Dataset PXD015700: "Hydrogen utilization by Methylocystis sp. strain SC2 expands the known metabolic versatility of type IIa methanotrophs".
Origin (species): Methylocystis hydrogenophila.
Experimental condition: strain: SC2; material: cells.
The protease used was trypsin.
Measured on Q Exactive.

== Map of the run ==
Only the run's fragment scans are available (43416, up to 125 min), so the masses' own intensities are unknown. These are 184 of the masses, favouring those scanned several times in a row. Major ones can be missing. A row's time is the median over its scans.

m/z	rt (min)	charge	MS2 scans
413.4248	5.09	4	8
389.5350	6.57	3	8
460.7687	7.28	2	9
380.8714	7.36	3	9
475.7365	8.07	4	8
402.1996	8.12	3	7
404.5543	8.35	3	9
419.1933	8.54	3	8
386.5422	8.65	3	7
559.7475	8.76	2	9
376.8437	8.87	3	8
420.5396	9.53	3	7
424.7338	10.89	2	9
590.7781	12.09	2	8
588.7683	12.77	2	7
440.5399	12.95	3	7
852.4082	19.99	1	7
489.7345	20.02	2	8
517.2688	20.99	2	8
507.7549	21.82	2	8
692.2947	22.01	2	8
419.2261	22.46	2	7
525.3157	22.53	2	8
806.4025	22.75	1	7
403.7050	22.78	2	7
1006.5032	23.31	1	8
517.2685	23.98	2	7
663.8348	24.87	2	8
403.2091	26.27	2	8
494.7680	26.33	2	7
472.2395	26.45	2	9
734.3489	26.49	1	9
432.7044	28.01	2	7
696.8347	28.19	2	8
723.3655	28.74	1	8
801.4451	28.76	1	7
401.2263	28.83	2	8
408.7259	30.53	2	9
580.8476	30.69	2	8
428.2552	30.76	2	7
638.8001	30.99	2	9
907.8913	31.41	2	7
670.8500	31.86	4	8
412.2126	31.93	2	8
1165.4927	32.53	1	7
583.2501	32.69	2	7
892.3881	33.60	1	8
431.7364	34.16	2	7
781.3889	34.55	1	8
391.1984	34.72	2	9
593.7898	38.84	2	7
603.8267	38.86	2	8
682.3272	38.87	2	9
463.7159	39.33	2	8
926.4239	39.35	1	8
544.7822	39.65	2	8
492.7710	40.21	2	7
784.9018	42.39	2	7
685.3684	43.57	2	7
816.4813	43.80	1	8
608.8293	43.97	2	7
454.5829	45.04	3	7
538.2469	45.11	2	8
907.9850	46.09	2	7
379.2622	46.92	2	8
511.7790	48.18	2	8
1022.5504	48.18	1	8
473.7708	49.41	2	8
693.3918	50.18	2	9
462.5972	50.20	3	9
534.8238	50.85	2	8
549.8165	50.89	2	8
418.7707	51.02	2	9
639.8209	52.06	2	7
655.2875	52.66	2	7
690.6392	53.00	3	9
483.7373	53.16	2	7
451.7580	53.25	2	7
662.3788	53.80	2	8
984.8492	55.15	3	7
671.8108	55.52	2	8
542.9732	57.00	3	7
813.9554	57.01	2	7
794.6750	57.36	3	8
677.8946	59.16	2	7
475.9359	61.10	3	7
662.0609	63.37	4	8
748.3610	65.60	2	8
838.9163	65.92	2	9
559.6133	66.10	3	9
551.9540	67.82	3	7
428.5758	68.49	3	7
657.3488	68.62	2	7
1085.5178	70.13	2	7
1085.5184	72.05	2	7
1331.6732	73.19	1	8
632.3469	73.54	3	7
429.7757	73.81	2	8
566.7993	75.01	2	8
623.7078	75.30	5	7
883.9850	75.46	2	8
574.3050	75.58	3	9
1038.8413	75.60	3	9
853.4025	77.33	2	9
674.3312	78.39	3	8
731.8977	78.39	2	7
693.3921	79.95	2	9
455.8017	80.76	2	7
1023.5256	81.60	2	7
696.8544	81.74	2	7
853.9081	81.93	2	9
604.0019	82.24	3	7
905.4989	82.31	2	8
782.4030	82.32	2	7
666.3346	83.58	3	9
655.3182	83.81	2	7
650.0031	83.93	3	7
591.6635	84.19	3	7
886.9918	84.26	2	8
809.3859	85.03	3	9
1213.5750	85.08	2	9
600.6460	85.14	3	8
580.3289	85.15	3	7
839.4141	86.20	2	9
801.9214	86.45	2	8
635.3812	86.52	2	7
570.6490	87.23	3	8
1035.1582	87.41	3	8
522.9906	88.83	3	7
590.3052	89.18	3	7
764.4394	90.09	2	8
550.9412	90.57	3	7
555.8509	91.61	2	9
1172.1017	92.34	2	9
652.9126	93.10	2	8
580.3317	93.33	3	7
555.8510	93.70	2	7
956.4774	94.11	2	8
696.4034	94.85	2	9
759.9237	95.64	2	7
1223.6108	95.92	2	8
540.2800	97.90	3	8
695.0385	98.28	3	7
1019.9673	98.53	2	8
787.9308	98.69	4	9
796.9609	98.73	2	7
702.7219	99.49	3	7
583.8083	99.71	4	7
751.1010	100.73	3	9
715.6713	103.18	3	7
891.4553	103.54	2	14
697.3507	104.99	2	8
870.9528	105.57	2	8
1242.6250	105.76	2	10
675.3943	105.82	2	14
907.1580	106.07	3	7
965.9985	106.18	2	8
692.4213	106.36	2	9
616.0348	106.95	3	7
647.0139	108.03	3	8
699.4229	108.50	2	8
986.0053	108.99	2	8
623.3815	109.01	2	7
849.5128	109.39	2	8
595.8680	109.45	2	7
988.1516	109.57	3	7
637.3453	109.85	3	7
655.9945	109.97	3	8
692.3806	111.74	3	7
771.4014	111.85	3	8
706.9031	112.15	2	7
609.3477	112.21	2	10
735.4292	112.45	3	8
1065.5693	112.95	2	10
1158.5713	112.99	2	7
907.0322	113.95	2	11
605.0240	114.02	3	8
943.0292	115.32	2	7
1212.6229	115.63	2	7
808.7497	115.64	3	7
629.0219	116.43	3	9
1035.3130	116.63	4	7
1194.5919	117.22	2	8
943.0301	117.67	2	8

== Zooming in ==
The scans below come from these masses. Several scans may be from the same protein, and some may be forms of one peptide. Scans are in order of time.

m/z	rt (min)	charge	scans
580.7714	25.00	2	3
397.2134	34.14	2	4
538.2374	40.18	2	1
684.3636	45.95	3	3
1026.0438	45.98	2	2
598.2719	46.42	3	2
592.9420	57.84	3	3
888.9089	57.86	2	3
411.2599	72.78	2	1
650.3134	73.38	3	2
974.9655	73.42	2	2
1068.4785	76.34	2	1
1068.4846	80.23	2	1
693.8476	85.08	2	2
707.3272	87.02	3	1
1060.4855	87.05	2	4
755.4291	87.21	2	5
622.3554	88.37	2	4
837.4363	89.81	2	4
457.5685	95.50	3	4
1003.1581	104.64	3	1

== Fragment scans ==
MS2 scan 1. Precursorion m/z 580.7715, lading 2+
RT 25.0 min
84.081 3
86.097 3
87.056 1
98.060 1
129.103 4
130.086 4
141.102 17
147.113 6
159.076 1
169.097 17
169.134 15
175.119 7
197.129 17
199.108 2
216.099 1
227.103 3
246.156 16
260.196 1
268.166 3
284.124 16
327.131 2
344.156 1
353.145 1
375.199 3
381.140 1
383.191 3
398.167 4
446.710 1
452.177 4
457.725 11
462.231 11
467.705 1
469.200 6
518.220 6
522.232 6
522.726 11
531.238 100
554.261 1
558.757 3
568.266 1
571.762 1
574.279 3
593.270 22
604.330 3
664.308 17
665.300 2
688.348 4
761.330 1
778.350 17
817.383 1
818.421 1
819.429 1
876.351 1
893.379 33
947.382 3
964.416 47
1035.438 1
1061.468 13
Match: VPADNAMSEAR
Est. probability: 99%
Other candidates: n/a
Source protein: Di-heme enzyme (F7D13_10785, A0ABX6EK03, Methylocystis rosea)
Annotated peaks: 531.238 -> y10 2+, 964.416 -> y9, 893.379 -> y8, 593.270 -> y5, 664.308 -> y6, 778.350 -> y7, 141.102 -> int(PA-CO), 169.097 -> int(PA), 197.129 -> b2, 284.124 -> int(PAD), 246.156 -> y2, 169.134 -> a2, 1061.468 -> y10, 462.231 -> y4, 522.726 -> y10-NH3 2+, 175.119 -> y1, 522.232 -> y10-H2O 2+, 398.167 -> int(PADN), 383.191 -> b4, 375.199 -> y3, 268.166 -> b3, 947.382 -> y9-NH3, 571.762 -> precursor-H2O 2+, 876.351 -> y8-NH3, 87.056 -> imm(N), 761.330 -> y7-NH3

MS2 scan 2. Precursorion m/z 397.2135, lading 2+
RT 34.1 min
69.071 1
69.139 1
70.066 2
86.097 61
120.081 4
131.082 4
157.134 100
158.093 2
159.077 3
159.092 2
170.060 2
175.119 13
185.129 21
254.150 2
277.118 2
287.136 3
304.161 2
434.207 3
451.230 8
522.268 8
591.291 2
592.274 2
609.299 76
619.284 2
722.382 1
Match: AISAFER
Est. probability: 99%
Other candidates: n/a
Source protein: Di-heme enzyme (F7D13_10785, A0ABX6EK03, Methylocystis rosea)
Annotated peaks: 157.134 -> a2, 609.299 -> y5, 86.097 -> imm(L/I), 185.129 -> b2, 175.119 -> y1, 522.268 -> y4, 451.230 -> y3, 120.081 -> imm(F), 131.082 -> int(SA-CO), 434.207 -> y3-NH3, 159.077 -> int(SA), 287.136 -> y2-NH3, 158.093 -> y1-NH3, 591.291 -> y5-H2O, 304.161 -> y2, 277.118 -> int(FE), 592.274 -> y5-NH3, 254.150 -> b3-H2O, 722.382 -> y6

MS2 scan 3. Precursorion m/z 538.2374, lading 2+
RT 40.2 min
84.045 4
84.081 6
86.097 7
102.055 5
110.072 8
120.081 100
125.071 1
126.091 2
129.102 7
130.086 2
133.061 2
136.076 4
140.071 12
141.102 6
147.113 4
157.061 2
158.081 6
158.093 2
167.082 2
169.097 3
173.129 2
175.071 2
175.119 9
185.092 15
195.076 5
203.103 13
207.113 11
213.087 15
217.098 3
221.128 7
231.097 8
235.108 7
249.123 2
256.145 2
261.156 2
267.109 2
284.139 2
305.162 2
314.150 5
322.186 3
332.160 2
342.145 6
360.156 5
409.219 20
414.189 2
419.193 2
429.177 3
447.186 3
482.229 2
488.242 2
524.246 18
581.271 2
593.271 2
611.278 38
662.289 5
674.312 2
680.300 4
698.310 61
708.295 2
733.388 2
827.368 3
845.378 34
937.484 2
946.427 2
Match: unassigned

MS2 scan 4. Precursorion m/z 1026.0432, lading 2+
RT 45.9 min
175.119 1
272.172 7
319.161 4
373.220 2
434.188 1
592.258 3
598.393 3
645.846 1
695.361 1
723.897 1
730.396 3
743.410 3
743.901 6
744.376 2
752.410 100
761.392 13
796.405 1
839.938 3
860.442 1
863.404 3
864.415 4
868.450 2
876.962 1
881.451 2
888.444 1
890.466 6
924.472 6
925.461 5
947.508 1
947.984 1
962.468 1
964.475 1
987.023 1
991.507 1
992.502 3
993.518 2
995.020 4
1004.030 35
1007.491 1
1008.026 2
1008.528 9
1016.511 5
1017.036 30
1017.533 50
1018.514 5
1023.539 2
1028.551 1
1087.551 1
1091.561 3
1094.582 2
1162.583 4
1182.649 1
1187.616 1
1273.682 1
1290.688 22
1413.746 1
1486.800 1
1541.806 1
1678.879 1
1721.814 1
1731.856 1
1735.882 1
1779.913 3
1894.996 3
Match: LAFTDGRPVAVGATGQHTPR
Est. probability: 99%
Other candidates: n/a
Source protein: Di-heme enzyme (F7D13_10785, A0ABX6EK03, Methylocystis rosea)
Annotated peaks: 752.410 -> y15 2+, 1017.533 -> precursor-NH3 2+, 1017.036 -> precursor-H2O 2+, 1290.688 -> y13, 761.392 -> b7, 272.172 -> y2, 890.466 -> b18 2+, 743.901 -> y15-NH3 2+, 924.472 -> y9, 925.461 -> y18-NH3 2+, 743.410 -> y15-H2O 2+, 1779.913 -> b18, 839.938 -> b17 2+, 744.376 -> b7-NH3, 1094.582 -> y11, 881.451 -> b18-H2O 2+, 1023.539 -> y10, 373.220 -> y3, 175.119 -> y1, 1541.806 -> b16, 695.361 -> y6, 1678.879 -> b17, 1028.551 -> b10, 860.442 -> y17 2+, 645.846 -> y13 2+, 1413.746 -> b15, 796.405 -> y7, 723.897 -> y14 2+, 1486.800 -> y15-NH3

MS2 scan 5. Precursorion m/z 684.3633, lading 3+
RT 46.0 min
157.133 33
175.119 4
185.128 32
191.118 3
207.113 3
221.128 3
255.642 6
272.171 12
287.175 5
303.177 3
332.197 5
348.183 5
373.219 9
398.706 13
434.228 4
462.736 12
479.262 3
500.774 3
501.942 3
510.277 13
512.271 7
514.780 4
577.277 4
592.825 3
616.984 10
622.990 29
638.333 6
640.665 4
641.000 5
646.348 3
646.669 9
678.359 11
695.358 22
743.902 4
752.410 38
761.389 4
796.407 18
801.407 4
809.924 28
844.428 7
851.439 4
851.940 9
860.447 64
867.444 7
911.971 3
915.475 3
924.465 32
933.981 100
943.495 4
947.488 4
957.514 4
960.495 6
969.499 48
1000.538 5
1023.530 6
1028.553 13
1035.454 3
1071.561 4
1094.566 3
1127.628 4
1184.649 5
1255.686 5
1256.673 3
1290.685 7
The same neutral mass as scan 4, at another charge and at about the same time. The peaks in common include that scan's y6, y7, y9, y10, y11, y13, y15 2+ and y17 2+.
Match: LAFTDGRPVAVGATGQHTPR
Est. probability: 99%
Other candidates: n/a
Source protein: Di-heme enzyme (F7D13_10785, A0ABX6EK03, Methylocystis rosea)
Annotated peaks: 933.981 -> y18 2+, 860.447 -> y17 2+, 969.499 -> y19 2+, 752.410 -> y15 2+, 157.133 -> a2, 185.128 -> b2, 924.465 -> y9, 622.990 -> y18 3+, 809.924 -> y16 2+, 695.358 -> y6, 796.407 -> y7, 1028.553 -> b10, 398.706 -> y7 2+, 510.277 -> y4, 462.736 -> y9 2+, 272.171 -> y2, 678.359 -> precursor-H2O 3+, 373.219 -> y3, 851.940 -> y17-NH3 2+, 646.669 -> y19 3+, 867.444 -> y8, 512.271 -> y10 2+, 1290.685 -> y13, 638.333 -> y5, 255.642 -> y4 2+, 960.495 -> y19-H2O 2+, 1023.530 -> y10, 332.197 -> b3, 1184.649 -> b12, 1255.686 -> b13, 348.183 -> y6 2+, 851.439 -> y17-H2O 2+, 434.228 -> y8 2+, 801.407 -> y16-NH3 2+, 761.389 -> b7, 1127.628 -> b11, 514.780 -> b10 2+, 957.514 -> b9, 743.902 -> y15-NH3 2+, 175.119 -> y1, 1094.566 -> y11, 592.825 -> b12 2+, 479.262 -> b9 2+

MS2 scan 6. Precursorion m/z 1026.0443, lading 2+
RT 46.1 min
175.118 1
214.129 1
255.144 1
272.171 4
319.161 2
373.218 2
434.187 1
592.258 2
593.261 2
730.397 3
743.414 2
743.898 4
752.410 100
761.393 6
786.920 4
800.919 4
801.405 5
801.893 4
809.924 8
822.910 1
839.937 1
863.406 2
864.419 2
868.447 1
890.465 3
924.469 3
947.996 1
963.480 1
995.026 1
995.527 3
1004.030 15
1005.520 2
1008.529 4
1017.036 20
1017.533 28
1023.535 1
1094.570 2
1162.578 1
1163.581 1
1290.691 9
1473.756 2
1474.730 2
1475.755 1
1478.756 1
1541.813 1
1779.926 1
Same precursor as scan 4 and at about the same time. The peaks in common include scan 4's y1, y2, y3, y9, y10, y11, y13 and y15 2+.
Match: LAFTDGRPVAVGATGQHTPR
Est. probability: 99%
Other candidates: n/a
Source protein: Di-heme enzyme (F7D13_10785, A0ABX6EK03, Methylocystis rosea)
Annotated peaks: 752.410 -> y15 2+, 1017.533 -> precursor-NH3 2+, 1017.036 -> precursor-H2O 2+, 1290.691 -> y13, 809.924 -> y16 2+, 761.393 -> b7, 801.405 -> y16-NH3 2+, 743.898 -> y15-NH3 2+, 272.171 -> y2, 800.919 -> y16-H2O 2+, 890.465 -> b18 2+, 924.469 -> y9, 1005.520 -> y10-H2O, 743.414 -> y15-H2O 2+, 373.218 -> y3, 1094.570 -> y11, 1779.926 -> b18, 175.118 -> y1, 255.144 -> y2-NH3, 1541.813 -> b16, 839.937 -> b17 2+, 1023.535 -> y10, 214.129 -> int(GR)

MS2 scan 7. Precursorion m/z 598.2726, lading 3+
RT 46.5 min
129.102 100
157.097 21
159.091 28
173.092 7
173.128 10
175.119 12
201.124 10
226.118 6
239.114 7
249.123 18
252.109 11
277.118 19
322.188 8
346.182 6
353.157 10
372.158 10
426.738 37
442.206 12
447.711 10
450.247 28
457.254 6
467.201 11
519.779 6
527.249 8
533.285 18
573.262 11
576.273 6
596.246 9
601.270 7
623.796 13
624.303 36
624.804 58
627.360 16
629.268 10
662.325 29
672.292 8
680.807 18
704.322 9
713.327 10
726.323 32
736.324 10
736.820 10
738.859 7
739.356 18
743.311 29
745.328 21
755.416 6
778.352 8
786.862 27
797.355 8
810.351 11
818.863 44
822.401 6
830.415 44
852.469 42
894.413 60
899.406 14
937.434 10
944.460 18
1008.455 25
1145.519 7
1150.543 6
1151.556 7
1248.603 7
Match: GVFENTHNPAEM[+15.9949]GAFR
Est. probability: 99%
Other candidates: n/a
Source protein: Di-heme enzyme (F7D13_10785, A0ABX6EK03, Methylocystis rosea)
Annotated peaks: 129.102 -> a2, 894.413 -> y8, 830.415 -> y8-CH4SO, 818.863 -> y14 2+, 726.323 -> y6, 662.325 -> y6-CH4SO, 450.247 -> y4, 786.862 -> y14-CH4SO 2+, 1008.455 -> y9, 157.097 -> b2, 745.328 -> y13 2+, 277.118 -> int(FE), 944.460 -> y9-CH4SO, 680.807 -> y12 2+, 249.123 -> int(FE-CO), 533.285 -> y5-CH4SO, 899.406 -> b8, 175.119 -> y1, 467.201 -> int(NTHN), 252.109 -> int(HN), 810.351 -> y14-NH3 2+, 573.262 -> y10 2+, 736.820 -> y13-NH3 2+, 736.324 -> b14 2+, 353.157 -> int(NTH), 447.711 -> y8 2+, 713.327 -> y13-CH4SO 2+, 672.292 -> b12 2+, 322.188 -> y2, 797.355 -> y7, 239.114 -> int(TH), 1145.519 -> y10

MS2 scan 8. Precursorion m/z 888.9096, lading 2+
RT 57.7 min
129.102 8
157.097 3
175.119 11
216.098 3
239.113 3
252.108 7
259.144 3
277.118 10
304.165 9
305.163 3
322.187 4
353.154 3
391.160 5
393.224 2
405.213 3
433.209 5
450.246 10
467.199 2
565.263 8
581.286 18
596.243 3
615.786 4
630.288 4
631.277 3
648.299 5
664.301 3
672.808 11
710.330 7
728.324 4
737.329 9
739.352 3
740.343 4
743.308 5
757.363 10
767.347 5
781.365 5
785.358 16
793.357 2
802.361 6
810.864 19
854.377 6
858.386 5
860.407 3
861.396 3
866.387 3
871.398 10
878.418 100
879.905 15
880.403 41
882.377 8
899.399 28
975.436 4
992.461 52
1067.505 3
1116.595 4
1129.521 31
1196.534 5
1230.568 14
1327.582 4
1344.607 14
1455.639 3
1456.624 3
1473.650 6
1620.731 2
Relative to scan 7, this peptide measures about 15.99 Da lighter. Recurring here: scan 7's b2, b8, y1, y2 and y4. Moved by the same mass, divided by the ion's charge: scan 7's b14 2+ to 728.324, y6 to 710.330, y7 to 781.365, y8 to 878.418, y9 to 992.461.
Match: GVFENTHNPAEMGAFR
Est. probability: 99%
Other candidates: n/a
Source protein: Di-heme enzyme (F7D13_10785, A0ABX6EK03, Methylocystis rosea)
Annotated peaks: 878.418 -> y8, 992.461 -> y9, 880.403 -> precursor-NH3 2+, 1129.521 -> y10, 899.399 -> b8, 810.864 -> y14 2+, 581.286 -> y5, 785.358 -> b7, 879.905 -> precursor-H2O 2+, 1230.568 -> y11, 1344.607 -> y12, 672.808 -> y12 2+, 175.119 -> y1, 450.246 -> y4, 757.363 -> a7, 277.118 -> int(FE), 737.329 -> y13 2+, 304.165 -> b3, 129.102 -> a2, 565.263 -> y10 2+, 882.377 -> b8-NH3, 710.330 -> y6, 252.108 -> int(HN), 1473.650 -> y13, 648.299 -> b6, 391.160 -> int(FEN), 767.347 -> b7-H2O, 433.209 -> b4, 781.365 -> y7, 1196.534 -> b11, 728.324 -> b14 2+, 615.786 -> y11 2+, 975.436 -> y9-NH3, 630.288 -> b6-H2O, 1327.582 -> b12, 322.187 -> y2, 353.154 -> int(NTH), 157.097 -> b2, 1456.624 -> y13-NH3, 631.277 -> b6-NH3, 305.163 -> y2-NH3, 861.396 -> y8-NH3, 216.098 -> int(NT), 1455.639 -> b14, 239.113 -> int(TH), 405.213 -> a4, 393.224 -> y3, 467.199 -> int(NTHN), 1620.731 -> y14

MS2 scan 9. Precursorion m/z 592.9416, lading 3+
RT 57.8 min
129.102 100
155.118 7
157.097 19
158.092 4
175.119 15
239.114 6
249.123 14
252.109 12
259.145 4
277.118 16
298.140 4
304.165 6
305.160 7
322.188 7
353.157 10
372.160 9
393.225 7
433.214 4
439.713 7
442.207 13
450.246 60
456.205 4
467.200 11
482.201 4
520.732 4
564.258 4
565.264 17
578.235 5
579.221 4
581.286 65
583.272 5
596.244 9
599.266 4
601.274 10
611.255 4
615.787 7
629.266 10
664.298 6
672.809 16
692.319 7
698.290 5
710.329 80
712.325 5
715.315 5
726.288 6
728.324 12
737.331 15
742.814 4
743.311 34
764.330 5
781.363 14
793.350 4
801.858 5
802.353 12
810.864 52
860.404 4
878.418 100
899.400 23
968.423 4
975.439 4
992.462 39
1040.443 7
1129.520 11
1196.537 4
The same neutral mass as scan 8, in a different charge state and at about the same time. The peaks in common include scan 8's y8, y9, y10, y10 2+, y11 2+, y12 2+, y13 2+ and y14 2+.
Match: GVFENTHNPAEMGAFR
Est. probability: 99%
Other candidates: n/a
Source protein: Di-heme enzyme (F7D13_10785, A0ABX6EK03, Methylocystis rosea)
Annotated peaks: 878.418 -> y8, 129.102 -> a2, 710.329 -> y6, 581.286 -> y5, 450.246 -> y4, 810.864 -> y14 2+, 992.462 -> y9, 899.400 -> b8, 157.097 -> b2, 565.264 -> y10 2+, 277.118 -> int(FE), 672.809 -> y12 2+, 737.331 -> y13 2+, 175.119 -> y1, 781.363 -> y7, 249.123 -> int(FE-CO), 252.109 -> int(HN), 728.324 -> b14 2+, 802.353 -> y14-NH3 2+, 467.200 -> int(NTHN), 1129.520 -> y10, 353.157 -> int(NTH), 692.319 -> y6-H2O, 393.225 -> y3, 305.160 -> y2-NH3, 322.188 -> y2, 615.787 -> y11 2+, 439.713 -> y8 2+, 239.114 -> int(TH), 304.165 -> b3, 801.858 -> b15 2+, 1196.537 -> b11, 482.201 -> int(ENTH), 298.140 -> int(PAE), 975.439 -> y9-NH3, 860.404 -> y15 2+, 158.092 -> y1-NH3, 564.258 -> y5-NH3

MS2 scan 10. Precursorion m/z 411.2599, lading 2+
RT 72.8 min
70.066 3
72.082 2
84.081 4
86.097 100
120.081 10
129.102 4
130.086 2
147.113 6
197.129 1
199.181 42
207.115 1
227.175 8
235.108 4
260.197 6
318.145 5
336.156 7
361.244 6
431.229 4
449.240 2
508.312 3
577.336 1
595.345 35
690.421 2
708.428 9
Match: LIVYVSK
Est. probability: 60%
Other candidates: n/a
Source protein: DDE-type integrase/transposase/recombinase (F7D13_07095, A0ABX6EG99, Methylocystis rosea), if the peptide is right
Annotated peaks: 86.097 -> imm(L/I), 199.181 -> a2, 595.345 -> y5, 708.428 -> y6, 227.175 -> b2, 147.113 -> y1, 129.102 -> y1-H2O, 84.081 -> imm(K-NH3), 449.240 -> int(VYVS), 72.082 -> imm(V), 690.421 -> y6-H2O, 130.086 -> y1-NH3, 577.336 -> y5-H2O

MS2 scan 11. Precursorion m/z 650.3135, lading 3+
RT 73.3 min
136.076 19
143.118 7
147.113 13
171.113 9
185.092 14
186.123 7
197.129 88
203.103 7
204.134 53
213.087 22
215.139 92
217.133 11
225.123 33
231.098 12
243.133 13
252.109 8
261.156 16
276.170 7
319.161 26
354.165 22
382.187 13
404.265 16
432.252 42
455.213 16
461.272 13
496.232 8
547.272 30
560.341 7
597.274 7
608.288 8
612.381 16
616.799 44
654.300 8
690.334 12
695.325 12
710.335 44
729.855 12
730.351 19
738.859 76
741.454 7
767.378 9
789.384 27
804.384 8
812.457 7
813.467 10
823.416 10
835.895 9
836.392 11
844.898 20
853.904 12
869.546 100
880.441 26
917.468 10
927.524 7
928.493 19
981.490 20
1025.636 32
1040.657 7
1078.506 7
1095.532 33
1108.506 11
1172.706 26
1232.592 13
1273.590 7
Match: EIETPFHNTGLYDLDGK
Est. probability: 99%
Other candidates: n/a
Source protein: Di-heme enzyme (F7D13_10785, A0ABX6EK03, Methylocystis rosea)
Annotated peaks: 215.139 -> a2, 738.859 -> y13 2+, 204.134 -> y2, 616.799 -> y11 2+, 710.335 -> y6, 1095.532 -> y10, 225.123 -> b2-H2O, 547.272 -> y5, 789.384 -> y14 2+, 319.161 -> y3, 880.441 -> y8, 213.087 -> int(ET-H2O), 354.165 -> b3-H2O, 844.898 -> y15-H2O 2+, 981.490 -> y9, 730.351 -> y13-NH3 2+, 136.076 -> imm(Y), 455.213 -> b4-H2O, 1232.592 -> y11, 382.187 -> int(PFH), 243.133 -> b2, 147.113 -> y1, 690.334 -> y12 2+, 729.855 -> y13-H2O 2+, 231.098 -> int(ET), 853.904 -> y15 2+, 1108.506 -> b10-H2O, 836.392 -> b7-H2O, 823.416 -> y7, 171.113 -> int(GL), 252.109 -> int(HN), 654.300 -> int(PFHNTG), 608.288 -> y11-NH3 2+, 496.232 -> int(PFHN), 597.274 -> int(PFHNT), 143.118 -> int(GL-CO), 1078.506 -> y10-NH3, 186.123 -> y2-H2O, 203.103 -> int(ET-CO)
Likely interfering peptide: KFGVPVLVSINK/2 at m/z 650.90, with 261.156 -> y2, 276.170 -> b2, 461.272 -> y4, 560.341 -> y5, 869.546 -> y8, 1025.636 -> y10, 1040.657 -> b10, 1172.706 -> y11

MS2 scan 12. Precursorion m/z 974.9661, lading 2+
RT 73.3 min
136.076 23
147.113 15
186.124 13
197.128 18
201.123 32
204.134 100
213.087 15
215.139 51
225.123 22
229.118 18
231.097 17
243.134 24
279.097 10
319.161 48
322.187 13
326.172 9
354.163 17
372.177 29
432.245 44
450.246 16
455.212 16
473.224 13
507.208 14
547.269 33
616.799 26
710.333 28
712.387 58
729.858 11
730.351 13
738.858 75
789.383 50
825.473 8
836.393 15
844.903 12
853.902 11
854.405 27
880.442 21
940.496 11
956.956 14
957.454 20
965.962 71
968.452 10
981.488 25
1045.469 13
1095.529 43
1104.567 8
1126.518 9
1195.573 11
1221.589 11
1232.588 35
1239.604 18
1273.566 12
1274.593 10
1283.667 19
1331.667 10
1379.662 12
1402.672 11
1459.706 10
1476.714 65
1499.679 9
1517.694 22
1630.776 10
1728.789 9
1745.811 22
The same neutral mass as scan 11, at another charge and at about the same time. Shared peaks include scan 11's y8, y9, y10, y11, y11 2+, y13 2+, y14 2+ and y15 2+.
Match: EIETPFHNTGLYDLDGK
Est. probability: 99%
Other candidates: n/a
Source protein: Di-heme enzyme (F7D13_10785, A0ABX6EK03, Methylocystis rosea)
Annotated peaks: 204.134 -> y2, 738.858 -> y13 2+, 965.962 -> precursor-H2O 2+, 1476.714 -> y13, 215.139 -> a2, 789.383 -> y14 2+, 319.161 -> y3, 432.245 -> y4, 1095.529 -> y10, 1232.588 -> y11, 547.269 -> y5, 201.123 -> int(DL-CO), 372.177 -> b3, 710.333 -> y6, 854.405 -> b7, 616.799 -> y11 2+, 981.488 -> y9, 243.134 -> b2, 136.076 -> imm(Y), 1745.811 -> b15, 225.123 -> b2-H2O, 1517.694 -> b13, 880.442 -> y8, 229.118 -> int(DL), 1239.604 -> b11, 354.163 -> b3-H2O, 231.097 -> int(ET), 455.212 -> b4-H2O, 213.087 -> int(ET-H2O), 836.393 -> b7-H2O, 147.113 -> y1, 507.208 -> int(YDLD), 730.351 -> y13-NH3 2+, 473.224 -> b4, 186.124 -> y2-H2O, 1379.662 -> y12, 844.903 -> y15-H2O 2+, 1402.672 -> b12, 729.858 -> y13-H2O 2+, 853.902 -> y15 2+, 1221.589 -> b11-H2O, 968.452 -> b8, 1630.776 -> b14, 279.097 -> int(YD), 1728.789 -> b15-NH3, 1499.679 -> b13-H2O, 1126.518 -> b10

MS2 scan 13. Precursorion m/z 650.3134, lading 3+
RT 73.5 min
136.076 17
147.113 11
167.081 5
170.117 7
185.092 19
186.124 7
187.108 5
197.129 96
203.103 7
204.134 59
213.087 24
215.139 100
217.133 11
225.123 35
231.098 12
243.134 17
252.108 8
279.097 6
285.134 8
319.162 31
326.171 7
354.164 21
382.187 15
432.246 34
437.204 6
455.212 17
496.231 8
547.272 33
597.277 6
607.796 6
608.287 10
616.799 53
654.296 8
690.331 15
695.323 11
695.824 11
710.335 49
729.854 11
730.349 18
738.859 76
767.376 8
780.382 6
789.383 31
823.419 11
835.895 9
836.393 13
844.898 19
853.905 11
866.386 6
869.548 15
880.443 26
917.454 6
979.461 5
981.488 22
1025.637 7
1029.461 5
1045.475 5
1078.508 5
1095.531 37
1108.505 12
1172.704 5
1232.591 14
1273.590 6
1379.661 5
Same precursor as scan 11 and at about the same time. The peaks in common include scan 11's y9, y10, y11, y11 2+, y12 2+, y13 2+, y14 2+ and y15 2+.
Match: EIETPFHNTGLYDLDGK
Est. probability: 99%
Other candidates: n/a
Source protein: Di-heme enzyme (F7D13_10785, A0ABX6EK03, Methylocystis rosea)
Annotated peaks: 215.139 -> a2, 738.859 -> y13 2+, 204.134 -> y2, 616.799 -> y11 2+, 710.335 -> y6, 1095.531 -> y10, 225.123 -> b2-H2O, 432.246 -> y4, 547.272 -> y5, 319.162 -> y3, 789.383 -> y14 2+, 880.443 -> y8, 213.087 -> int(ET-H2O), 981.488 -> y9, 354.164 -> b3-H2O, 844.898 -> y15-H2O 2+, 730.349 -> y13-NH3 2+, 455.212 -> b4-H2O, 136.076 -> imm(Y), 243.134 -> b2, 382.187 -> int(PFH), 690.331 -> y12 2+, 1232.591 -> y11, 836.393 -> b7-H2O, 1108.505 -> b10-H2O, 231.098 -> int(ET), 147.113 -> y1, 853.905 -> y15 2+, 823.419 -> y7, 729.854 -> y13-H2O 2+, 608.287 -> y11-NH3 2+, 252.108 -> int(HN), 654.296 -> int(PFHNTG), 285.134 -> int(FH), 496.231 -> int(PFHN), 186.124 -> y2-H2O, 203.103 -> int(ET-CO), 597.277 -> int(PFHNT), 279.097 -> int(YD), 607.796 -> y11-H2O 2+, 780.382 -> y14-H2O 2+, 187.108 -> y2-NH3, 1379.661 -> y12, 1078.508 -> y10-NH3

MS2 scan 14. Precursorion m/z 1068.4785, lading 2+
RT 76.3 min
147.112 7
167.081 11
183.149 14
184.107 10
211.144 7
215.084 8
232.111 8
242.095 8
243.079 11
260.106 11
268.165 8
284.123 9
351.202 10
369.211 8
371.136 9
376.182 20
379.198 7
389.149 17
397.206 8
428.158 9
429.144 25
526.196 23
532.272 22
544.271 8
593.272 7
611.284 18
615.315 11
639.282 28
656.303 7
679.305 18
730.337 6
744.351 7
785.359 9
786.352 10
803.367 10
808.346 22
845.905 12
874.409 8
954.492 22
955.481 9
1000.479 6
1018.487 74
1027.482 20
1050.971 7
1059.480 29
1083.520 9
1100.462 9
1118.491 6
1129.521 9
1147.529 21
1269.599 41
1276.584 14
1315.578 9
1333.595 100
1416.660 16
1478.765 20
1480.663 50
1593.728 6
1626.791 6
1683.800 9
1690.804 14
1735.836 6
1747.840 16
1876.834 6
Match: QMEGPLFGEEPIEM[+15.9949]GVNDK
Est. probability: 99%
Other candidates: n/a
Source protein: Di-heme enzyme (F7D13_10785, A0ABX6EK03, Methylocystis rosea)
Annotated peaks: 1333.595 -> y12, 1018.487 -> y9, 1480.663 -> y13, 1269.599 -> y12-CH4SO, 1059.480 -> precursor-H2O 2+, 639.282 -> b6-NH3, 429.144 -> b4-NH3, 526.196 -> b5-NH3, 954.492 -> y9-CH4SO, 532.272 -> y5, 808.346 -> y7, 1147.529 -> y10, 376.182 -> y3, 679.305 -> y6, 389.149 -> b3, 1416.660 -> y13-CH4SO, 1747.840 -> y16, 1276.584 -> y11, 183.149 -> int(PL-CO), 1690.804 -> y15, 845.905 -> y15 2+, 260.106 -> b2, 243.079 -> b2-NH3, 786.352 -> b7-NH3, 803.367 -> b7, 785.359 -> b7-H2O, 428.158 -> b4-H2O, 1315.578 -> y12-H2O, 284.123 -> int(EGP), 371.136 -> b3-H2O, 1129.521 -> y10-H2O, 1100.462 -> b10-H2O, 242.095 -> b2-H2O, 397.206 -> int(EGPL), 268.165 -> int(GPL), 874.409 -> y16 2+, 232.111 -> a2, 656.303 -> b6, 147.112 -> y1, 744.351 -> y7-CH4SO, 211.144 -> int(PL), 1118.491 -> b10, 1626.791 -> y15-CH4SO, 1593.728 -> y14, 1000.479 -> y9-H2O, 1876.834 -> y17

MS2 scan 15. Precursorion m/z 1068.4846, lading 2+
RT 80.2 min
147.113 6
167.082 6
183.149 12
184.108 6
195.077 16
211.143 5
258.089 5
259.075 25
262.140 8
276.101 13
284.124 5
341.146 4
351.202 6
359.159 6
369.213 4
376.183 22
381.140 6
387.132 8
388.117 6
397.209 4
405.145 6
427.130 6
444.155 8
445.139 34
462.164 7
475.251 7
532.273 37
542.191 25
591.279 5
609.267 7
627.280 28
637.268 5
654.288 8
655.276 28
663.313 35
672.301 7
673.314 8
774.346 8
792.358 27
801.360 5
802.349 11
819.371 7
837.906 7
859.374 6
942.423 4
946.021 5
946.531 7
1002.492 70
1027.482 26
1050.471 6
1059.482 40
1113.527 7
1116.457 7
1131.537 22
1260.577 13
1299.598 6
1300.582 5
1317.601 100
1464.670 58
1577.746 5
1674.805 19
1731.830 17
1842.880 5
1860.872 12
Same precursor as scan 14, but 4 min later. A modification may sit on another residue here, which would move the fragments between the two sites. The peaks in common include that scan's y1, y3 and y5.
Match: QM[+15.9949]EGPLFGEEPIEMGVNDK
Est. probability: 99%
Other candidates: n/a
Source protein: Di-heme enzyme (F7D13_10785, A0ABX6EK03, Methylocystis rosea)
Annotated peaks: 1317.601 -> y12, 1002.492 -> y9, 1464.670 -> y13, 1059.482 -> precursor-H2O 2+, 532.273 -> y5, 663.313 -> y6, 445.139 -> b4-NH3, 655.276 -> b6-NH3, 792.358 -> y7, 259.075 -> b2-NH3, 542.191 -> b5-NH3, 1131.537 -> y10, 376.183 -> y3, 1674.805 -> y15, 1731.830 -> y16, 276.101 -> b2, 1260.577 -> y11, 183.149 -> int(PL-CO), 1860.872 -> y17, 802.349 -> b7-NH3, 774.346 -> y7-H2O, 654.288 -> b6-H2O, 262.140 -> y2, 444.155 -> b4-H2O, 387.132 -> b3-H2O, 462.164 -> b4, 837.906 -> y15 2+, 1113.527 -> y10-H2O, 1116.457 -> b10-H2O, 475.251 -> y4, 672.301 -> b6, 819.371 -> b7, 405.145 -> b3, 1299.598 -> y12-H2O, 388.117 -> b3-NH3, 147.113 -> y1, 359.159 -> y3-NH3, 859.374 -> b8-NH3, 801.360 -> b7-H2O, 258.089 -> b2-H2O, 284.124 -> int(EGP), 1577.746 -> y14, 1300.582 -> y12-NH3, 211.143 -> int(PL), 397.209 -> int(EGPL), 341.146 -> b3-CH4SO

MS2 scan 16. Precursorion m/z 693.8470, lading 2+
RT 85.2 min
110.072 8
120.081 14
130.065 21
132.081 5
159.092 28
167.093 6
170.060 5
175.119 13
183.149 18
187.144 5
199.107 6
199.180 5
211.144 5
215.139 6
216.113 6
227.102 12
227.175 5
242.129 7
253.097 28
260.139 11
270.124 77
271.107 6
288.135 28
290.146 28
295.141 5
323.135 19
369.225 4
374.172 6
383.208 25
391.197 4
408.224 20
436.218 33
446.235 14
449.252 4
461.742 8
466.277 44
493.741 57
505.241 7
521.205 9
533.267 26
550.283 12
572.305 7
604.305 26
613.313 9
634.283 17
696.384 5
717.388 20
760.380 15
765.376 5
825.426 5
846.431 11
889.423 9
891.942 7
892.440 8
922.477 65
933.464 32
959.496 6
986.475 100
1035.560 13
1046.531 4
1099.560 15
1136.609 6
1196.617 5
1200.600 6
Match: WTLPEFM[+15.9949]PPPR
Est. probability: 99%
Other candidates: n/a
Source protein: Di-heme enzyme (F7D13_10785, A0ABX6EK03, Methylocystis rosea)
Annotated peaks: 986.475 -> y8, 270.124 -> b2-H2O, 922.477 -> y8-CH4SO, 493.741 -> y8 2+, 466.277 -> y4, 159.092 -> imm(W), 288.135 -> b2, 383.208 -> b3-H2O, 183.149 -> int(LP-CO), 760.380 -> y6, 1099.560 -> y9, 120.081 -> imm(F), 1035.560 -> y9-CH4SO, 175.119 -> y1, 227.102 -> int(PE), 550.283 -> y9 2+, 260.139 -> a2, 889.423 -> y7, 613.313 -> y5, 521.205 -> int(PEFM[+15.9949]), 461.742 -> y8-CH4SO 2+, 1200.600 -> y10, 215.139 -> int(TL), 1136.609 -> y10-CH4SO, 374.172 -> int(PEF), 199.107 -> int(PE-CO), 187.144 -> int(TL-CO), 696.384 -> y6-CH4SO, 211.144 -> int(LP), 825.426 -> y7-CH4SO, 369.225 -> y3, 449.252 -> y4-NH3

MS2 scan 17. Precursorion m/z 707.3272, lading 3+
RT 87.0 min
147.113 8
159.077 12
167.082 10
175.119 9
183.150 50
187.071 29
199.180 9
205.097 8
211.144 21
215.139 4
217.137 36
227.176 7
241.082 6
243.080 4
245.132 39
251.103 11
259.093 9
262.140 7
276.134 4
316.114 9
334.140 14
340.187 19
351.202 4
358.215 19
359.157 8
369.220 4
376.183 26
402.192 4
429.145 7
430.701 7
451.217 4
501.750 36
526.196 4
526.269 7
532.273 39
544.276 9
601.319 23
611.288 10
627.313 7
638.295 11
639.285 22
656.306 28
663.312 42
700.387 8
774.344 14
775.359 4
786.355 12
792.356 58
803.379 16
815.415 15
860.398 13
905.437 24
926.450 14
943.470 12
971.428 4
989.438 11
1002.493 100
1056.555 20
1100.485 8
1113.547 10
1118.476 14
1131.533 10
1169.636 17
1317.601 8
Compared with scan 14, this peptide measures about 15.98 Da lighter. The peaks in common include scan 14's b6, b7, b10, y1, y3 and y5. Moved by the same mass: scan 14's y6 to 663.312, y7 to 792.356, y9 to 1002.493, y10 to 1131.533, y12 to 1317.601.
Match: QMEGPLFGEEPIEMGVNDK
Est. probability: 99%
Other candidates: n/a
Source protein: Di-heme enzyme (F7D13_10785, A0ABX6EK03, Methylocystis rosea)
Annotated peaks: 1002.493 -> y9, 792.356 -> y7, 183.150 -> int(PL-CO), 663.312 -> y6, 532.273 -> y5, 501.750 -> y9 2+, 187.071 -> int(EG), 656.306 -> b6, 376.183 -> y3, 905.437 -> y8, 639.285 -> b6-NH3, 211.144 -> int(PL), 340.187 -> int(EPI), 358.215 -> int(PLF), 803.379 -> b7, 1118.476 -> b10, 774.344 -> y7-H2O, 334.140 -> int(FGE), 860.398 -> b8, 786.355 -> b7-NH3, 159.077 -> int(EG-CO), 638.295 -> b6-H2O, 989.438 -> b9, 1131.533 -> y10, 259.093 -> int(EE), 316.114 -> int(GEE), 544.276 -> int(PLFGE), 147.113 -> y1, 359.157 -> y3-NH3, 205.097 -> int(FG), 1317.601 -> y12, 262.140 -> y2, 429.145 -> b4-NH3, 627.313 -> int(PIEMGV), 241.082 -> int(EE-H2O), 243.080 -> b2-NH3, 526.196 -> b5-NH3, 971.428 -> b9-H2O

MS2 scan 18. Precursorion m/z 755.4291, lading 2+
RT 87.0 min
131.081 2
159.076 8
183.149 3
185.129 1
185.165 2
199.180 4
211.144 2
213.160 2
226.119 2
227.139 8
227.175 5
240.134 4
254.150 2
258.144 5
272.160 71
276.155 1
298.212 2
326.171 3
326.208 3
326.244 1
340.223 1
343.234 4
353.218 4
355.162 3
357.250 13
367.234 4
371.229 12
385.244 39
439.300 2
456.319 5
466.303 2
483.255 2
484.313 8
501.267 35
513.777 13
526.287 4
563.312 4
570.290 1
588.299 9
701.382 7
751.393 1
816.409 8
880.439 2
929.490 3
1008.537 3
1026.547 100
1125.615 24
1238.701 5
Match: SALIVPIDLSPQEK
Est. probability: 99%
Other candidates: n/a
Source protein: Di-heme enzyme (F7D13_10785, A0ABX6EK03, Methylocystis rosea)
Annotated peaks: 1026.547 -> y9, 272.160 -> b3, 385.244 -> b4, 501.267 -> y4, 1125.615 -> y10, 357.250 -> a4, 513.777 -> y9 2+, 588.299 -> y5, 816.409 -> y7, 484.313 -> b5, 159.076 -> b2, 701.382 -> y6, 227.175 -> int(LI), 1238.701 -> y11, 258.144 -> y2-H2O, 456.319 -> a5, 199.180 -> int(LI-CO), 526.287 -> int(PIDLS), 367.234 -> b4-H2O, 563.312 -> y10 2+, 929.490 -> y8, 1008.537 -> y9-H2O, 183.149 -> int(PI-CO), 326.171 -> int(PID), 355.162 -> int(PQE), 185.165 -> int(IV-CO), 466.303 -> b5-H2O, 254.150 -> b3-H2O, 131.081 -> a2, 226.119 -> int(PQ), 211.144 -> int(PI), 213.160 -> int(IV), 483.255 -> y4-H2O, 298.212 -> int(ALI), 326.244 -> int(LIV), 276.155 -> y2, 570.290 -> y5-H2O, 185.129 -> int(AL)

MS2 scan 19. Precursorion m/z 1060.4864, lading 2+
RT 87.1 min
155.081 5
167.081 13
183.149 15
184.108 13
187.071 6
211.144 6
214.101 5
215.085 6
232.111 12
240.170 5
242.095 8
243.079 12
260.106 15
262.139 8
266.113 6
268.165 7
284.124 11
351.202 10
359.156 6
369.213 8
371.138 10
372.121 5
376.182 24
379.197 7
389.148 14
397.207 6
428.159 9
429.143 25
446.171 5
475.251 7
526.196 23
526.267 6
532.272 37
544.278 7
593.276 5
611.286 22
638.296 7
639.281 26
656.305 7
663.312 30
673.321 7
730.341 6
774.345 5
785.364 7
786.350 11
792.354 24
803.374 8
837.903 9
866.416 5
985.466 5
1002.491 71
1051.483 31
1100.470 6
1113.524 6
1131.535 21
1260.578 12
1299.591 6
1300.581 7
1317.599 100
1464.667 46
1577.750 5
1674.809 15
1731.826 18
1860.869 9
Same neutral mass as scan 17, in a different charge state and at about the same time. Shared peaks include that scan's y2, y3, y5, y6, y7, y9, y10 and y12.
Match: QMEGPLFGEEPIEMGVNDK
Est. probability: 99%
Other candidates: n/a
Source protein: Di-heme enzyme (F7D13_10785, A0ABX6EK03, Methylocystis rosea)
Annotated peaks: 1317.599 -> y12, 1002.491 -> y9, 1464.667 -> y13, 532.272 -> y5, 1051.483 -> precursor-H2O 2+, 663.312 -> y6, 639.281 -> b6-NH3, 429.143 -> b4-NH3, 376.182 -> y3, 792.354 -> y7, 526.196 -> b5-NH3, 1131.535 -> y10, 1731.826 -> y16, 1674.809 -> y15, 260.106 -> b2, 183.149 -> int(PL-CO), 389.148 -> b3, 1260.578 -> y11, 232.111 -> a2, 243.079 -> b2-NH3, 786.350 -> b7-NH3, 284.124 -> int(EGP), 371.138 -> b3-H2O, 1860.869 -> y17, 428.159 -> b4-H2O, 837.903 -> y15 2+, 242.095 -> b2-H2O, 262.139 -> y2, 803.374 -> b7, 544.278 -> int(PLFGE), 475.251 -> y4, 268.165 -> int(GPL), 656.305 -> b6, 638.296 -> b6-H2O, 1300.581 -> y12-NH3, 785.364 -> b7-H2O, 673.321 -> int(PLFGEE), 211.144 -> int(PL), 1100.470 -> b10-H2O, 397.207 -> int(EGPL), 1299.591 -> y12-H2O, 266.113 -> int(EGP-H2O), 1113.524 -> y10-H2O, 187.071 -> int(EG), 359.156 -> y3-NH3, 372.121 -> b3-NH3, 1577.750 -> y14, 985.466 -> y9-NH3, 866.416 -> y16 2+, 446.171 -> b4, 155.081 -> int(GP), 774.345 -> y7-H2O

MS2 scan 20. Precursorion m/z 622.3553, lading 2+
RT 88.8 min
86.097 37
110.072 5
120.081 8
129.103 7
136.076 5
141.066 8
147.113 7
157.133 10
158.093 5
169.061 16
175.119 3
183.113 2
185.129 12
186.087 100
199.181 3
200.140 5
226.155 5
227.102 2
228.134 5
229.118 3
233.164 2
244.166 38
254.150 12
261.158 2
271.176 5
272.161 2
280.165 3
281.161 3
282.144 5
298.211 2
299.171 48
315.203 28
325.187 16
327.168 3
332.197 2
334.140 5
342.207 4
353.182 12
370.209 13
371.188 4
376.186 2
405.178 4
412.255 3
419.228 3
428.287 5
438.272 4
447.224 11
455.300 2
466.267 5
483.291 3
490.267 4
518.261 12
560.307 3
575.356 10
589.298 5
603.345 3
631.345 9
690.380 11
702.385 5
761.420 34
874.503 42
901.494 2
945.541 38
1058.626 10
Match: unidentified

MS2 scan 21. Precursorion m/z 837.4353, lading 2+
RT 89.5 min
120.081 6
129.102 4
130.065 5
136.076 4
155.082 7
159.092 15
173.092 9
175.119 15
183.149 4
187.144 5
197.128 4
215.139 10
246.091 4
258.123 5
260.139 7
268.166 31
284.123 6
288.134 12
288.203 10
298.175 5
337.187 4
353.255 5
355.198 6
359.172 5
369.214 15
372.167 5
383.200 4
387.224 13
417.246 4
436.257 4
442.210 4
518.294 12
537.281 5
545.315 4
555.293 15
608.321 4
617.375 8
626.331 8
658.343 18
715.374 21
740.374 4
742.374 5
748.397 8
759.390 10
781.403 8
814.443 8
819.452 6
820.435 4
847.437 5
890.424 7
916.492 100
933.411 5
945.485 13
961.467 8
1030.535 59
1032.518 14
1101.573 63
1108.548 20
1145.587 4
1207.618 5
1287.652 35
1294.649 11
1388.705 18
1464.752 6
Match: ATLTWANPAMVTLER
Est. probability: 99%
Other candidates: n/a
Source protein: Di-heme enzyme (F7D13_10785, A0ABX6EK03, Methylocystis rosea)
Annotated peaks: 916.492 -> y8, 1101.573 -> y10, 1030.535 -> y9, 1287.652 -> y11, 268.166 -> b3-H2O, 1388.705 -> y12, 159.092 -> imm(W), 555.293 -> b5-H2O, 175.119 -> y1, 369.214 -> b4-H2O, 387.224 -> b4, 288.134 -> int(TW), 518.294 -> y4, 215.139 -> int(TL), 173.092 -> b2, 748.397 -> y6, 626.331 -> b6-H2O, 260.139 -> int(TW-CO), 155.082 -> b2-H2O, 359.172 -> int(TWA), 258.123 -> int(WA), 187.144 -> int(TL-CO), 372.167 -> int(WAN), 740.374 -> b7-H2O, 197.128 -> int(TL-H2O), 417.246 -> y3

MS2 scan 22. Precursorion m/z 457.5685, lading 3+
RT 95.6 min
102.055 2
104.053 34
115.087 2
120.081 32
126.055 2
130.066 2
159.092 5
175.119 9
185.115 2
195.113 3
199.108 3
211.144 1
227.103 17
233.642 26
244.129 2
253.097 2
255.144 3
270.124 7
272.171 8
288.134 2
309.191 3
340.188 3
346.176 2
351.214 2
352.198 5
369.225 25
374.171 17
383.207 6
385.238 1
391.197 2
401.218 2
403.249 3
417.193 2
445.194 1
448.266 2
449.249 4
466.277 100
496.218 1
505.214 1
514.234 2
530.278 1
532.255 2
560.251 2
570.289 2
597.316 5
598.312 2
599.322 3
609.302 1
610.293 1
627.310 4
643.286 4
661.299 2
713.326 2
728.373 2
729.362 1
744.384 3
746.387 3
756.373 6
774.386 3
Against scan 16, the neutral mass is about 16.00 Da lighter. The peaks in common include scan 16's b2, y1, y3 and y4. Moved by the same mass: that scan's y5 to 597.316, y6 to 744.384.
Match: WTLPEFMPPPR
Est. probability: 99%
Other candidates: n/a
Source protein: Di-heme enzyme (F7D13_10785, A0ABX6EK03, Methylocystis rosea)
Annotated peaks: 466.277 -> y4, 104.053 -> imm(M), 120.081 -> imm(F), 233.642 -> y4 2+, 369.225 -> y3, 227.103 -> int(PE), 374.171 -> int(PEF), 175.119 -> y1, 272.171 -> y2, 270.124 -> b2-H2O, 383.207 -> b3-H2O, 756.373 -> b6-H2O, 597.316 -> y5, 352.198 -> y3-NH3, 159.092 -> imm(W), 627.310 -> b5, 449.249 -> y4-NH3, 199.108 -> int(PE-CO), 340.188 -> int(LPE), 746.387 -> a6, 195.113 -> int(PP), 774.386 -> b6, 255.144 -> y2-NH3, 599.322 -> a5, 744.384 -> y6, 185.115 -> y3 2+, 351.214 -> y3-H2O, 401.218 -> b3, 288.134 -> b2, 102.055 -> imm(E), 448.266 -> y4-H2O, 609.302 -> b5-H2O, 211.144 -> int(LP), 505.214 -> int(PEFM)

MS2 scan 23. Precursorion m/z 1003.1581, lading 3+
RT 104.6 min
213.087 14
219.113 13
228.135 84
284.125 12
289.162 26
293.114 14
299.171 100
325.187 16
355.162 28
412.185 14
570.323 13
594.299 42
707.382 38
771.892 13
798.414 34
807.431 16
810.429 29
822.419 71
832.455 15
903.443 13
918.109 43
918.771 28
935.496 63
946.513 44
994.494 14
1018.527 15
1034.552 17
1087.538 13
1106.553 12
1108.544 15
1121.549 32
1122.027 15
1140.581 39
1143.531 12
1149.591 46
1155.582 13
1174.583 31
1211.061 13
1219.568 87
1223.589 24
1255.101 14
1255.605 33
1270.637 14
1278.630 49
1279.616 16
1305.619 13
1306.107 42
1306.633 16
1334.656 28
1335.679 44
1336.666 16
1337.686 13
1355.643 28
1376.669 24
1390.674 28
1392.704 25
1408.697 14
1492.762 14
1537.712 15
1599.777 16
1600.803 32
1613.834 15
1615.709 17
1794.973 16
Match: NIAVTAPYMHDGSVATLDDVIDIYAAGGR via the M+2 peak
Est. probability: 90%
Other candidates: n/a
Source protein: Di-heme enzyme (F7D13_10785, A0ABX6EK03, Methylocystis rosea)
Annotated peaks: 299.171 -> b3, 228.135 -> b2, 822.419 -> y8, 935.496 -> y9, 1149.591 -> y11, 594.299 -> y6, 707.382 -> y7, 289.162 -> y3, 1279.616 -> b24-NH3 2+, 570.323 -> b6

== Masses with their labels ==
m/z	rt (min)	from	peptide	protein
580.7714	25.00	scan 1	VPADNAMSEAR	Di-heme enzyme (A0ABX6EK03)
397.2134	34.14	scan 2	AISAFER	Di-heme enzyme (A0ABX6EK03)
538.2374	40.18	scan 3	not assigned	-
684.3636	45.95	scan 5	LAFTDGRPVAVGATGQHTPR	Di-heme enzyme (A0ABX6EK03)
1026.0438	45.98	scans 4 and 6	LAFTDGRPVAVGATGQHTPR	Di-heme enzyme (A0ABX6EK03)
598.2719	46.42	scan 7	GVFENTHNPAEM[+15.9949]GAFR	Di-heme enzyme (A0ABX6EK03)
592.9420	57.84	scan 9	GVFENTHNPAEMGAFR	Di-heme enzyme (A0ABX6EK03)
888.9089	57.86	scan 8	GVFENTHNPAEMGAFR	Di-heme enzyme (A0ABX6EK03)
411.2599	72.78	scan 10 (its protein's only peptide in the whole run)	LIVYVSK (uncertain)	DDE-type integrase/transposase/recombinase (A0ABX6EG99), if the peptide is right (rests on one peptide)
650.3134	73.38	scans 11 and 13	EIETPFHNTGLYDLDGK	Di-heme enzyme (A0ABX6EK03)
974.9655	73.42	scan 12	EIETPFHNTGLYDLDGK	Di-heme enzyme (A0ABX6EK03)
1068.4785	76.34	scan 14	QMEGPLFGEEPIEM[+15.9949]GVNDK	Di-heme enzyme (A0ABX6EK03)
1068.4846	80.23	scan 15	QM[+15.9949]EGPLFGEEPIEMGVNDK	Di-heme enzyme (A0ABX6EK03)
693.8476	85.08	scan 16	WTLPEFM[+15.9949]PPPR	Di-heme enzyme (A0ABX6EK03)
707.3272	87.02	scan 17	QMEGPLFGEEPIEMGVNDK	Di-heme enzyme (A0ABX6EK03)
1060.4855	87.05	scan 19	QMEGPLFGEEPIEMGVNDK	Di-heme enzyme (A0ABX6EK03)
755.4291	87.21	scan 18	SALIVPIDLSPQEK	Di-heme enzyme (A0ABX6EK03)
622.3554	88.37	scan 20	not assigned	-
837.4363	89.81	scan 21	ATLTWANPAMVTLER	Di-heme enzyme (A0ABX6EK03)
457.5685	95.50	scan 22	WTLPEFMPPPR	Di-heme enzyme (A0ABX6EK03)
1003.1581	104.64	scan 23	NIAVTAPYMHDGSVATLDDVIDIYAAGGR via the M+2 peak	Di-heme enzyme (A0ABX6EK03)

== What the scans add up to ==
- Scans 1, 2, 4, 5, 6, 7, 8, 9, 11, 12, 13, 14, 15, 16, 17, 18, 19, 21, 22 and 23: 10 peptides of Di-heme enzyme (F7D13_10785, A0ABX6EK03, Methylocystis rosea). These scans cover residues 32-53, 82-101, 113-146, 184-190, 247-263, 272-287, 293-321 and 339-352 of its 392 residues.